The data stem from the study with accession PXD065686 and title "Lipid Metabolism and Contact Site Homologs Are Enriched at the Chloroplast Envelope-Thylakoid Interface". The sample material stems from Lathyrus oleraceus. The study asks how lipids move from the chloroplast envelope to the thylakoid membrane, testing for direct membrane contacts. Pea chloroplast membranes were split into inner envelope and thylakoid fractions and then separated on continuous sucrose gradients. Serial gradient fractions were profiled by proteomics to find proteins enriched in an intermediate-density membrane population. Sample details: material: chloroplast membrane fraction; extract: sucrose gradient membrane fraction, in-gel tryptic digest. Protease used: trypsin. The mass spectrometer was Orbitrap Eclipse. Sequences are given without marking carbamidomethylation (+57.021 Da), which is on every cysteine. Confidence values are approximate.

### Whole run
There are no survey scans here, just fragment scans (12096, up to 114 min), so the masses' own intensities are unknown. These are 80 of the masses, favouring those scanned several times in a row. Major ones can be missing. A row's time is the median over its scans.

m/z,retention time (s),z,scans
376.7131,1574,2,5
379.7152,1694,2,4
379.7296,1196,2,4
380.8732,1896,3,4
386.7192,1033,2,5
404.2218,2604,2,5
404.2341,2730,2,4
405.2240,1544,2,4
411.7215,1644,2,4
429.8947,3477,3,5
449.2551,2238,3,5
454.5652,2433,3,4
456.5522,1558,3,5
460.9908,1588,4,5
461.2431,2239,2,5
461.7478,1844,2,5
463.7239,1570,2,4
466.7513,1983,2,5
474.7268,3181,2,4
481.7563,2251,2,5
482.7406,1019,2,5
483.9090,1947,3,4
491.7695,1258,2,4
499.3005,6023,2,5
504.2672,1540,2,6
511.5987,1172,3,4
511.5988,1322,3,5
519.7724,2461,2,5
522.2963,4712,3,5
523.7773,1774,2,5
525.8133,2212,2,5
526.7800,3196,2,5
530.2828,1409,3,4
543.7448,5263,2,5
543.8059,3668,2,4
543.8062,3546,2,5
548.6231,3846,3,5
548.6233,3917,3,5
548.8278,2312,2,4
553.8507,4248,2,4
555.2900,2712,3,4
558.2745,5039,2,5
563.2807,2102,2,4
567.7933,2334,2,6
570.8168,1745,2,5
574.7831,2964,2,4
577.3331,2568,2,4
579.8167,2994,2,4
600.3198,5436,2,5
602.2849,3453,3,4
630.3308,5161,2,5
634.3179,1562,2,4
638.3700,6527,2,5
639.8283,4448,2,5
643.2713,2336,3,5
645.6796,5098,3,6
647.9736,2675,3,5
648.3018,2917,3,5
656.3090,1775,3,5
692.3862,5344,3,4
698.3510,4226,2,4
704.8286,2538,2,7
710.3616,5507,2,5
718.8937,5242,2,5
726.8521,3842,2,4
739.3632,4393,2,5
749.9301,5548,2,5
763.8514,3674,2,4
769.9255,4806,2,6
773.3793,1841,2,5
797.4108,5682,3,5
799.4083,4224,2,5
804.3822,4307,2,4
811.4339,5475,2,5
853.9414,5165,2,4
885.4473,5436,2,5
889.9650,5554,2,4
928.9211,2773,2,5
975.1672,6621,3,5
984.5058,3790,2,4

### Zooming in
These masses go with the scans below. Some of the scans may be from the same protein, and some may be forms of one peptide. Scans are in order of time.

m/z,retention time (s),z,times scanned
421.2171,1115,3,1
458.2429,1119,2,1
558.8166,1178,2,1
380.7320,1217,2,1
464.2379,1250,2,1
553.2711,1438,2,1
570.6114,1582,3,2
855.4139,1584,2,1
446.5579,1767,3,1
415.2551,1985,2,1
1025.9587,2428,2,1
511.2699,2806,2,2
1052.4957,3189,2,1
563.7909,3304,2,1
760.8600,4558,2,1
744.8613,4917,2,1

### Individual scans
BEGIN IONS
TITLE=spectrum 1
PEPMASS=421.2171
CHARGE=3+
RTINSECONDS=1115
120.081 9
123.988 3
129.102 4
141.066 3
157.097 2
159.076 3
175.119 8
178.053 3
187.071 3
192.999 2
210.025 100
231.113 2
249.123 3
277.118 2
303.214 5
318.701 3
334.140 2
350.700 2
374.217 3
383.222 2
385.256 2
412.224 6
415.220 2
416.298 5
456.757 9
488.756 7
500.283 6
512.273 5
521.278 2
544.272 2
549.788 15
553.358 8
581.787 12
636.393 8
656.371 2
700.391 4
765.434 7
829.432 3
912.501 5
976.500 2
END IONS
Best candidate: VGEFEM(+15.99)HLKR (confidence 99%)
Protein: Lipoyl-binding domain-containing protein (KIW84_053832, A0A9D5ADS7)
Ions assigned: 120.08 imm. F, 129.10 a2, 157.10 b2, 175.12 y1, 303.21 y2, 318.70 y5-CH4SO++, 334.14 int. GEF, 350.70 y5++, 383.22 y6-CH4SO++, 415.22 y6++, 416.30 y3, 456.76 y7-CH4SO++, 488.76 y7++, 549.79 y9-CH4SO++, 553.36 y4, 581.79 y9++, 636.39 y5-CH4SO, 700.39 y5, 765.43 y6-CH4SO, 829.43 y6, 912.50 y7-CH4SO, 976.50 y7

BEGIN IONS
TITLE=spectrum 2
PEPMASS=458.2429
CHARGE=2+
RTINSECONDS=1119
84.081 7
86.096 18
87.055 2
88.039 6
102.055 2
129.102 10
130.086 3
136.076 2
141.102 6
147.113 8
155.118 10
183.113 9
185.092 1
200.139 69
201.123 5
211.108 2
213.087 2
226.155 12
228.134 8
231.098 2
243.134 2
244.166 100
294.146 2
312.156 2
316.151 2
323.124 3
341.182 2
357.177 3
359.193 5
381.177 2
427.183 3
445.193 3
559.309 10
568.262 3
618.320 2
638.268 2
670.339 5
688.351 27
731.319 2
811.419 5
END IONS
Best candidate: NIETVDPK (confidence 99%)
Protein: Cytochrome P450 monooxygenase 28 (KIW84_010534, A0A9D4YPN0)
Ions assigned: 84.08 imm. K-NH3, 86.10 imm. L/I, 87.06 a1, 88.04 imm. D, 102.06 imm. E, 129.10 y1-H2O, 130.09 y1-NH3, 147.11 y1, 183.11 int. TV-H2O, 185.09 int. DP-CO, 200.14 a2, 201.12 int. TV, 211.11 b2-NH3, 213.09 int. DP, 226.16 y2-H2O, 228.13 b2, 231.10 int. ET, 243.13 int. IE, 244.17 y2, 312.16 int. VDP, 316.15 int. TVD, 341.18 y3-H2O, 357.18 b3, 359.19 y3, 445.19 int. ETVD, 559.31 y5, 670.34 y6-H2O, 688.35 y6

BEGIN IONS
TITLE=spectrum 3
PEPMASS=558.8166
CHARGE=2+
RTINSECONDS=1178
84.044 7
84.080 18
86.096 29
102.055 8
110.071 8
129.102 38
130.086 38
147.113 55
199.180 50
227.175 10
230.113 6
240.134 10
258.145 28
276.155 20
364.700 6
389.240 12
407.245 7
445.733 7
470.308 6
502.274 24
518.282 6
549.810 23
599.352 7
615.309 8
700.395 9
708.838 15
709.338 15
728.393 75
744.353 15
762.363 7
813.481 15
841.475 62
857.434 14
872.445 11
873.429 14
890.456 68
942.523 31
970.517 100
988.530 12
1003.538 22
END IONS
Best candidate: IISREELEK (confidence 99%)
Protein: Protein PLASTID TRANSCRIPTIONALLY ACTIVE 12 (KIW84_015143, A0A9D5H068)
Ions assigned: 84.04 imm. E-H2O, 84.08 imm. K-NH3, 86.10 imm. L/I, 102.06 imm. E, 129.10 y1-H2O, 130.09 y1-NH3, 147.11 y1, 199.18 a2, 227.18 b2, 258.15 y2-H2O, 276.16 y2, 364.70 b6++, 389.24 y3, 445.73 y7++, 470.31 b4, 502.27 y8++, 518.28 y4, 549.81 precursor-H2O++, 599.35 b5, 700.40 a6, 728.39 b6, 813.48 a7, 841.48 b7, 872.45 y7-H2O, 873.43 y7-NH3, 890.46 y7, 942.52 a8, 970.52 b8, 1003.54 y8

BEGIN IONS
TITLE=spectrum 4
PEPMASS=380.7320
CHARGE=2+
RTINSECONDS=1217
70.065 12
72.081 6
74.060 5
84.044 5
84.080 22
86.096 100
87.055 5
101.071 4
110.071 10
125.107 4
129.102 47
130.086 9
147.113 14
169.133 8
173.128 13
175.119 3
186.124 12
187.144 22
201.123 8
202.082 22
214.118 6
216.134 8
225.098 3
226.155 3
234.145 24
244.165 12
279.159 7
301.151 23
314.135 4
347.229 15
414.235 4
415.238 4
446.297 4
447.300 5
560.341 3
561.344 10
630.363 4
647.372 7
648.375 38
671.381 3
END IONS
Best candidate: LSNVLSK (confidence 99%)
Protein: ADP,ATP carrier protein (KIW84_077087, A0A9D4W1I7)
Ions assigned: 72.08 imm. V, 84.08 imm. K-NH3, 86.10 imm. L/I, 87.06 imm. N, 129.10 y1-H2O, 130.09 y1-NH3, 147.11 y1, 173.13 a2, 186.12 int. NV-CO, 201.12 b2, 202.08 int. SN, 214.12 int. NV, 216.13 y2-H2O, 234.15 y2, 301.15 int. SNV, 347.23 y3, 414.24 b4, 446.30 y4, 560.34 y5, 647.37 y6

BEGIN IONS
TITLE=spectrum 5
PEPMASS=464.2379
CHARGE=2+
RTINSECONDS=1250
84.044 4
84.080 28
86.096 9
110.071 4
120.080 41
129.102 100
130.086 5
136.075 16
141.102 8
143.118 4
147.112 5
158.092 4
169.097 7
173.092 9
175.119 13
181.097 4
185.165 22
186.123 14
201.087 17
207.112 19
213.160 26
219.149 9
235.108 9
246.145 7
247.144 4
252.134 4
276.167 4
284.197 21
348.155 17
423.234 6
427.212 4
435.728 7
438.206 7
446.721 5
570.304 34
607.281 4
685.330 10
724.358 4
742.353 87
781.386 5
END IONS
Best candidate: GKGDFFTR (confidence 99%)
Protein: Uncharacterized protein (KIW84_074711, A0A9D4VRY9)
Ions assigned: 84.08 imm. K-NH3, 120.08 imm. F, 158.09 y1-NH3, 169.10 b2-NH3, 175.12 y1, 186.12 b2, 276.17 y2, 423.23 y3, 427.21 y7-NH3++, 435.73 y7++, 570.30 y4, 685.33 y5, 742.35 y6

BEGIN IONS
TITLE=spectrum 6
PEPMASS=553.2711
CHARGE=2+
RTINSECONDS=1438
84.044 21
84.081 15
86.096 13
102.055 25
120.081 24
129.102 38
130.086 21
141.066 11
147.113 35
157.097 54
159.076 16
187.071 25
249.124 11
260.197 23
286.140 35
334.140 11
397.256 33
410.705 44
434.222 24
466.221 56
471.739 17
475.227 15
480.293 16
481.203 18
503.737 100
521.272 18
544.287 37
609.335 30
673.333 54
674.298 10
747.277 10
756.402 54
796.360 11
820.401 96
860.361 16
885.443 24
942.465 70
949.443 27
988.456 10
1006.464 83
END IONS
Against scan 1, this peptide measures about 156.10 Da lighter. The peaks in common include scan 1's b2. Moved by the same mass: scan 1's y2 to 147.11 (y1 here), y3 to 260.20 (y2 here), y4 to 397.26 (y3 here), y5 to 544.29 (y4 here), y6 to 673.33 (y5 here).
Best candidate: VGEFEM(+15.99)HLK (confidence 99%)
Protein: Lipoyl-binding domain-containing protein (KIW84_053832, A0A9D5ADS7)
Ions assigned: 84.04 imm. E-H2O, 84.08 imm. K-NH3, 86.10 imm. L/I, 102.06 imm. E, 120.08 imm. F, 129.10 a2, 130.09 y1-NH3, 147.11 y1, 157.10 b2, 159.08 int. GE-CO, 187.07 int. GE, 260.20 y2, 286.14 b3, 334.14 int. GEF, 397.26 y3, 410.71 y6++, 466.22 y7-H2O++, 471.74 y8-CH4SO++, 475.23 y7++, 480.29 y4-CH4SO, 503.74 y8++, 521.27 precursor-CH4SO++, 544.29 y4, 609.34 y5-CH4SO, 673.33 y5, 756.40 y6-CH4SO, 820.40 y6, 885.44 y7-CH4SO, 942.47 y8-CH4SO, 949.44 y7, 988.46 y8-H2O, 1006.46 y8

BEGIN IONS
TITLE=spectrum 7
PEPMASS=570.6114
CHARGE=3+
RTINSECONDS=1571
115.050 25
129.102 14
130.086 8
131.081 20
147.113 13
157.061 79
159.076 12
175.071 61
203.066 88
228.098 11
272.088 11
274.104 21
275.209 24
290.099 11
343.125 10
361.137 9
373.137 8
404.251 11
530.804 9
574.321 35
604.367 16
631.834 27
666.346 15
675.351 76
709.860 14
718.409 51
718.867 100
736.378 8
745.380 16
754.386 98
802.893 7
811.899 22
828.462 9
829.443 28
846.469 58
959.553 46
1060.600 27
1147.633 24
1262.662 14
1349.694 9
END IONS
Best candidate: SDASSDSTLQNSLEKK (confidence 99%)
Protein: Lipoyl-binding domain-containing protein (KIW84_053832, A0A9D5ADS7)
Ions assigned: 129.10 y1-H2O, 130.09 y1-NH3, 131.08 int. AS-CO, 147.11 y1, 159.08 int. AS, 175.07 a2, 203.07 b2, 272.09 int. SSD-H2O, 274.10 b3, 275.21 y2, 290.10 int. SSD, 343.13 b4-H2O, 361.14 b4, 404.25 y3, 530.80 y9++, 574.32 y10++, 604.37 y5, 631.83 y11++, 666.35 y12-H2O++, 675.35 y12++, 709.86 y13-H2O++, 718.41 y6, 718.87 y13++, 745.38 y14-H2O++, 754.39 y14++, 802.89 y15-H2O++, 811.90 y15++, 828.46 y7-H2O, 829.44 y7-NH3, 846.47 y7, 959.55 y8, 1060.60 y9, 1147.63 y10, 1262.66 y11, 1349.69 y12

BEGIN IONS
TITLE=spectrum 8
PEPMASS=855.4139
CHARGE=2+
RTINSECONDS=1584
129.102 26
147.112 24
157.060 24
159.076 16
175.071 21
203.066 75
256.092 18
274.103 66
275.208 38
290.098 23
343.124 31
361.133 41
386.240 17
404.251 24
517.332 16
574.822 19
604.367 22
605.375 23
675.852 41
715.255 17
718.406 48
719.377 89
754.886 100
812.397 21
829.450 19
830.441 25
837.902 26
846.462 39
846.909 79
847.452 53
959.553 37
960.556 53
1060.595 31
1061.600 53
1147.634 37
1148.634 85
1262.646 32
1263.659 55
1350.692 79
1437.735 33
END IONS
Same neutral mass as scan 7, in a different charge state and at about the same time. Shared peaks include scan 7's y3, y5, y6, y7, y8, y9, y10 and y11.
Best candidate: SDASSDSTLQNSLEKK (confidence 99%)
Protein: Lipoyl-binding domain-containing protein (KIW84_053832, A0A9D5ADS7)
Ions assigned: 129.10 y1-H2O, 147.11 y1, 159.08 int. AS, 175.07 a2, 203.07 b2, 256.09 b3-H2O, 274.10 b3, 275.21 y2, 290.10 int. SSD, 343.12 b4-H2O, 361.13 b4, 386.24 y3-H2O, 404.25 y3, 517.33 y4, 604.37 y5, 718.41 y6, 829.45 y7-NH3, 846.46 y7, 846.91 precursor-NH3++, 959.55 y8, 1060.60 y9, 1147.63 y10, 1262.65 y11

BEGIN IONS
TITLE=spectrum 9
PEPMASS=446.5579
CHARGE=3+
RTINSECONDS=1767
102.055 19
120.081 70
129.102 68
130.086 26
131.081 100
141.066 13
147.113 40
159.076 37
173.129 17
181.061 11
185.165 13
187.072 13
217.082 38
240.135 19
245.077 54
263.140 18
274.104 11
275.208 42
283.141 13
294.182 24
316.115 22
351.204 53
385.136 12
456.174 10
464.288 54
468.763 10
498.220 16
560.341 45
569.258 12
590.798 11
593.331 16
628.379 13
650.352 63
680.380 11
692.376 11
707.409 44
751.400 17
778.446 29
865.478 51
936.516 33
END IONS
Best candidate: EKEEATGELGFK (confidence 99%)
Protein: Protein ACTIVITY OF BC1 COMPLEX KINASE 8 (KIW84_052102, A0A9D4WR81)
Ions assigned: 102.06 a1, 120.08 imm. F, 129.10 y1-H2O, 130.09 y1-NH3, 147.11 y1, 240.14 b2-H2O, 294.18 y2, 351.20 y3, 464.29 y4, 498.22 b4-H2O, 569.26 b5-H2O, 593.33 y5, 650.35 y6, 751.40 y7
Probable co-eluting peptide: SADEASAFIGDKK (3+), giving 159.08 b2, 274.10 b3, 275.21 y2, 560.34 y5, 707.41 y6, 778.45 y7, 865.48 y8, 936.52 y9

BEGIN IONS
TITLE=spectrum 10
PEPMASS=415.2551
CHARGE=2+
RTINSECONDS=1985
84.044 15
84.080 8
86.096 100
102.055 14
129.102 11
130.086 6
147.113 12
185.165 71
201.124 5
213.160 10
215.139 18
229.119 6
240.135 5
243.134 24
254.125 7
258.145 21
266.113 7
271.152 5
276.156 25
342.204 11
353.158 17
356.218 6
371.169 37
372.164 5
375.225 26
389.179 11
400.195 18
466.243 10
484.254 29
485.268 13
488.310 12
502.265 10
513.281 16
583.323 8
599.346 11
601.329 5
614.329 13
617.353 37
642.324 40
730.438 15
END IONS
Best candidate: VIEIVEK (confidence 98%)
Protein: THIF-type NAD/FAD binding fold domain-containing protein (KIW84_053544, A0A9D4WT99)
Ions assigned: 84.04 imm. E-H2O, 84.08 imm. K-NH3, 86.10 imm. L/I, 102.06 imm. E, 129.10 y1-H2O, 130.09 y1-NH3, 147.11 y1, 185.17 a2, 201.12 int. VE-CO, 213.16 b2, 215.14 int. IE-CO, 229.12 int. VE, 243.13 int. IE, 258.15 y2-H2O, 276.16 y2, 342.20 b3, 356.22 int. IEI, 375.23 y3, 488.31 y4, 599.35 y5-H2O, 617.35 y5, 730.44 y6

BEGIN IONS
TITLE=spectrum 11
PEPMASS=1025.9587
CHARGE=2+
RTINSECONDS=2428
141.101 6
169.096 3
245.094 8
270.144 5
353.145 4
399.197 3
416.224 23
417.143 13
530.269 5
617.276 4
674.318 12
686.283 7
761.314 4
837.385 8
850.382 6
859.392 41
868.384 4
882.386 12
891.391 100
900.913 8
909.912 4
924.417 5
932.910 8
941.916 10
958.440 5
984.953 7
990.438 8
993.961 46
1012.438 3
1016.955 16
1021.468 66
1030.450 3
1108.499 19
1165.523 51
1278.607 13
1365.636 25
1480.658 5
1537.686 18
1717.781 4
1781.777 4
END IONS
Best candidate: APTPM(+15.99)GDSLGSPSYGSNPGSR (confidence 99%)
Protein: Protein PLASTID TRANSCRIPTIONALLY ACTIVE 12 (KIW84_015143, A0A9D5H068)
Ions assigned: 141.10 a2, 169.10 b2, 245.09 int. PM(+15.99), 270.14 b3, 399.20 y4-NH3, 416.22 y4, 417.14 int. PM(+15.99)GD, 530.27 y5, 674.32 y7, 686.28 b7, 837.39 y8, 859.39 y18-CH4SO++, 868.38 b9-H2O, 882.39 y18-H2O++, 891.39 y18++, 909.91 y19-CH4SO++, 924.42 y9, 932.91 y19-H2O++, 941.92 y19++, 958.44 y20-CH4SO++, 990.44 y20++, 993.96 precursor-CH4SO++, 1012.44 b11-H2O, 1016.96 precursor-H2O++, 1021.47 y10, 1030.45 b11, 1108.50 y11, 1165.52 y12, 1278.61 y13, 1365.64 y14, 1480.66 y15, 1537.69 y16, 1717.78 y18-CH4SO, 1781.78 y18

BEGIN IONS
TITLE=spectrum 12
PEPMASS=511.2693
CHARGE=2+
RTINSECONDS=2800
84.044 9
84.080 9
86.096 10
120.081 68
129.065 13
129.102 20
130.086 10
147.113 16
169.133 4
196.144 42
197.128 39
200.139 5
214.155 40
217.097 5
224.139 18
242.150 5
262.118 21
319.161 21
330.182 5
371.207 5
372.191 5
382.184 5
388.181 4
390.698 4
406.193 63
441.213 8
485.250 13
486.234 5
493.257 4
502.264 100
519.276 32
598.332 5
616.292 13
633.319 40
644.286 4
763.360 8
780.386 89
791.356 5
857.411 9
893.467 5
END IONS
Best candidate: QIFNISGDK (confidence 99%)
Protein: Chloroplast stem-loop binding protein of 41 kDa b (KIW84_030679, A0A9D4XT18)
Ions assigned: 84.04 imm. Q-NH3, 84.08 imm. K-NH3, 86.10 imm. L/I, 120.08 imm. F, 129.10 y1-H2O, 130.09 y1-NH3, 147.11 y1, 214.16 a2, 224.14 b2-H2O, 242.15 b2, 262.12 int. FN, 319.16 y3, 371.21 b3-H2O, 372.19 b3-NH3, 382.18 y7-NH3++, 388.18 y4-H2O, 390.70 y7++, 406.19 y4, 485.25 b4-H2O, 486.23 b4-NH3, 502.26 precursor-H2O++, 519.28 y5, 598.33 b5-H2O, 616.29 y6-NH3, 633.32 y6, 763.36 y7-NH3, 780.39 y7, 857.41 b8-H2O, 893.47 y8

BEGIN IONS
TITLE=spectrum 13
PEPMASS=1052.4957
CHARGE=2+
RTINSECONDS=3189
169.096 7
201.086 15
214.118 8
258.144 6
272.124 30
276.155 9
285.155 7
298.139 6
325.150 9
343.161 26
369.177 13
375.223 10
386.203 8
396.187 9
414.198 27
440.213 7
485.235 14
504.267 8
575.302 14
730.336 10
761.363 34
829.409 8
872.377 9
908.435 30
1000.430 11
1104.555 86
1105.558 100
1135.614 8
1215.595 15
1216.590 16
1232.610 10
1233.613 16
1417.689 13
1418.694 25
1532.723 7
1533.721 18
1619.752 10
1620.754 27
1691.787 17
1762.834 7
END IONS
Best candidate: AEAAAASDGQQPVFGEAEVEK (confidence 99%)
Protein: ADP,ATP carrier protein (KIW84_077087, A0A9D4W1I7)
Ions assigned: 201.09 b2, 214.12 int. AAA, 258.14 y2-H2O, 272.12 b3, 276.16 y2, 285.16 int. AAAA, 325.15 b4-H2O, 343.16 b4, 375.22 y3, 386.20 a5, 396.19 b5-H2O, 414.20 b5, 485.24 b6, 504.27 y4, 575.30 y5, 761.36 y7, 872.38 b10, 908.44 y8, 1000.43 b11, 1104.56 y10, 1105.56 y10 13C, 1215.60 y11-NH3, 1216.59 y11-NH3 13C, 1232.61 y11, 1417.69 y13, 1532.72 y14, 1619.75 y15

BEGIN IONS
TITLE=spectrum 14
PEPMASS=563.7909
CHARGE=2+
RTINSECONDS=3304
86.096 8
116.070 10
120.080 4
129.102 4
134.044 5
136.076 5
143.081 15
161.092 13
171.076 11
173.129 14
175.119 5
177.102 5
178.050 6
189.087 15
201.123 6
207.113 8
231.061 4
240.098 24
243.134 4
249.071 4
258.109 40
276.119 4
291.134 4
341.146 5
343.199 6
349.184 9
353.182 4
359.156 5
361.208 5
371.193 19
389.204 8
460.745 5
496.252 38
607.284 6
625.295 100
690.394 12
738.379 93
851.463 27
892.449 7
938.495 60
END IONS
Best candidate: STSLIEFSSR (confidence 99%)
Protein: Protein THYLAKOID FORMATION1 (KIW84_075194, A0A9D5A1L5)
Ions assigned: 86.10 imm. L/I, 120.08 imm. F, 161.09 a2, 171.08 b2-H2O, 173.13 int. SL-CO, 175.12 y1, 189.09 b2, 201.12 int. SL, 243.13 int. IE, 258.11 b3-H2O, 276.12 b3, 349.18 y3, 361.21 a4, 371.19 b4-H2O, 389.20 b4, 460.75 y8-H2O++, 496.25 y4, 607.28 y5-H2O, 625.30 y5, 738.38 y6, 851.46 y7, 938.50 y8

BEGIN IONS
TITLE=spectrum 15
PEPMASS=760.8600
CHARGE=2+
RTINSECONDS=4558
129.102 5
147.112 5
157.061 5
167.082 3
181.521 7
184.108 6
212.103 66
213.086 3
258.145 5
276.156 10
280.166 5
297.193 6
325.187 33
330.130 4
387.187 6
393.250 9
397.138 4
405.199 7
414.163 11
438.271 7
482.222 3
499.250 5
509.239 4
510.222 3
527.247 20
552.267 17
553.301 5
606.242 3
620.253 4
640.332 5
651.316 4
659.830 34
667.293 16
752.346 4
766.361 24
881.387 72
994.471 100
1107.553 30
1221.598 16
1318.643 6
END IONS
Best candidate: SDPNIIDVDFEEK (confidence 99%)
Protein: Uncharacterized protein (KIW84_074711, A0A9D4VRY9)
Ions assigned: 129.10 y1-H2O, 147.11 y1, 184.11 int. PN-CO, 212.10 int. PN, 213.09 int. DP, 258.15 y2-H2O, 276.16 y2, 325.19 int. PNI, 330.13 int. DVD, 387.19 y3-H2O, 397.14 b4-NH3, 405.20 y3, 414.16 b4, 438.27 int. PNII, 499.25 a5, 509.24 b5-H2O, 510.22 b5-NH3, 527.25 b5, 552.27 y4, 553.30 int. PNIID, 640.33 b6, 651.32 y11-NH3++, 659.83 y11++, 667.29 y5, 752.35 precursor-NH3++, 766.36 y6, 881.39 y7, 994.47 y8, 1107.55 y9, 1221.60 y10, 1318.64 y11

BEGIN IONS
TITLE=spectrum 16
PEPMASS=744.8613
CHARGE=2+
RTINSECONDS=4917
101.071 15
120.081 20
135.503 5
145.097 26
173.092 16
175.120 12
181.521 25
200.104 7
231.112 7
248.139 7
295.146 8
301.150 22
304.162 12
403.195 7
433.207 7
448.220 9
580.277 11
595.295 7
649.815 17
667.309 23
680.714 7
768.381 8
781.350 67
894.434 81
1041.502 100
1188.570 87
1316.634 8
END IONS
Best candidate: TAQFFLNSFEER (confidence 99%)
Protein: Protein ACTIVITY OF BC1 COMPLEX KINASE 8 (KIW84_052102, A0A9D4WR81)
Ions assigned: 101.07 imm. Q, 120.08 imm. F, 145.10 a2, 173.09 b2, 175.12 y1, 200.10 int. AQ, 295.15 int. FF, 301.15 b3, 304.16 y2, 433.21 y3, 448.22 b4, 580.28 y4, 595.30 b5, 649.82 y10-H2O++, 667.31 y5, 781.35 y6, 894.43 y7, 1041.50 y8, 1188.57 y9, 1316.63 y10

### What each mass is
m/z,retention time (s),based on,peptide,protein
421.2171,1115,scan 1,VGEFEM(+15.99)HLKR,Lipoyl-binding domain-containing protein (A0A9D5ADS7)
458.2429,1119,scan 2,NIETVDPK,Cytochrome P450 monooxygenase 28 (A0A9D4YPN0)
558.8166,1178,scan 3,IISREELEK,Protein PLASTID TRANSCRIPTIONALLY ACTIVE 12 (A0A9D5H068)
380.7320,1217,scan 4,LSNVLSK,"ADP,ATP carrier protein (A0A9D4W1I7)"
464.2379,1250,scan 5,GKGDFFTR,Uncharacterized protein (A0A9D4VRY9)
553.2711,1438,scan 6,VGEFEM(+15.99)HLK,Lipoyl-binding domain-containing protein (A0A9D5ADS7)
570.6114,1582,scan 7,SDASSDSTLQNSLEKK,Lipoyl-binding domain-containing protein (A0A9D5ADS7)
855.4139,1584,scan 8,SDASSDSTLQNSLEKK,Lipoyl-binding domain-containing protein (A0A9D5ADS7)
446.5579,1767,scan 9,EKEEATGELGFK,Protein ACTIVITY OF BC1 COMPLEX KINASE 8 (A0A9D4WR81)
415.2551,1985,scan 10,VIEIVEK,THIF-type NAD/FAD binding fold domain-containing protein (A0A9D4WT99)
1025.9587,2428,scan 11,APTPM(+15.99)GDSLGSPSYGSNPGSR,Protein PLASTID TRANSCRIPTIONALLY ACTIVE 12 (A0A9D5H068)
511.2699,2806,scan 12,QIFNISGDK,Chloroplast stem-loop binding protein of 41 kDa b (A0A9D4XT18)
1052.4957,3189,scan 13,AEAAAASDGQQPVFGEAEVEK,"ADP,ATP carrier protein (A0A9D4W1I7)"
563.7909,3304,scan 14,STSLIEFSSR,Protein THYLAKOID FORMATION1 (A0A9D5A1L5)
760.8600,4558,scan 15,SDPNIIDVDFEEK,Uncharacterized protein (A0A9D4VRY9)
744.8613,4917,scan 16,TAQFFLNSFEER,Protein ACTIVITY OF BC1 COMPLEX KINASE 8 (A0A9D4WR81)

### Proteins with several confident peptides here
- Scans 1, 6, 7 and 8: 3 peptides of Lipoyl-binding domain-containing protein (KIW84_053832, A0A9D5ADS7). These scans cover residues 89-104 and 135-144 of its 300 residues.
- Scans 3 and 11: 2 peptides of Protein PLASTID TRANSCRIPTIONALLY ACTIVE 12 (KIW84_015143, A0A9D5H068). These scans cover residues 117-137 and 416-424 of its 536 residues.
- Scans 4 and 13: 2 peptides of ADP,ATP carrier protein (KIW84_077087, A0A9D4W1I7). These scans cover residues 75-95 and 168-174 of its 619 residues.
- Scans 5 and 15: 2 peptides of Uncharacterized protein (KIW84_074711, A0A9D4VRY9). These scans cover residues 248-255 and 265-277 of its 277 residues.
- Scans 9 and 16: 2 peptides of Protein ACTIVITY OF BC1 COMPLEX KINASE 8 (KIW84_052102, A0A9D4WR81). These scans cover residues 508-519 and 526-537 of its 743 residues.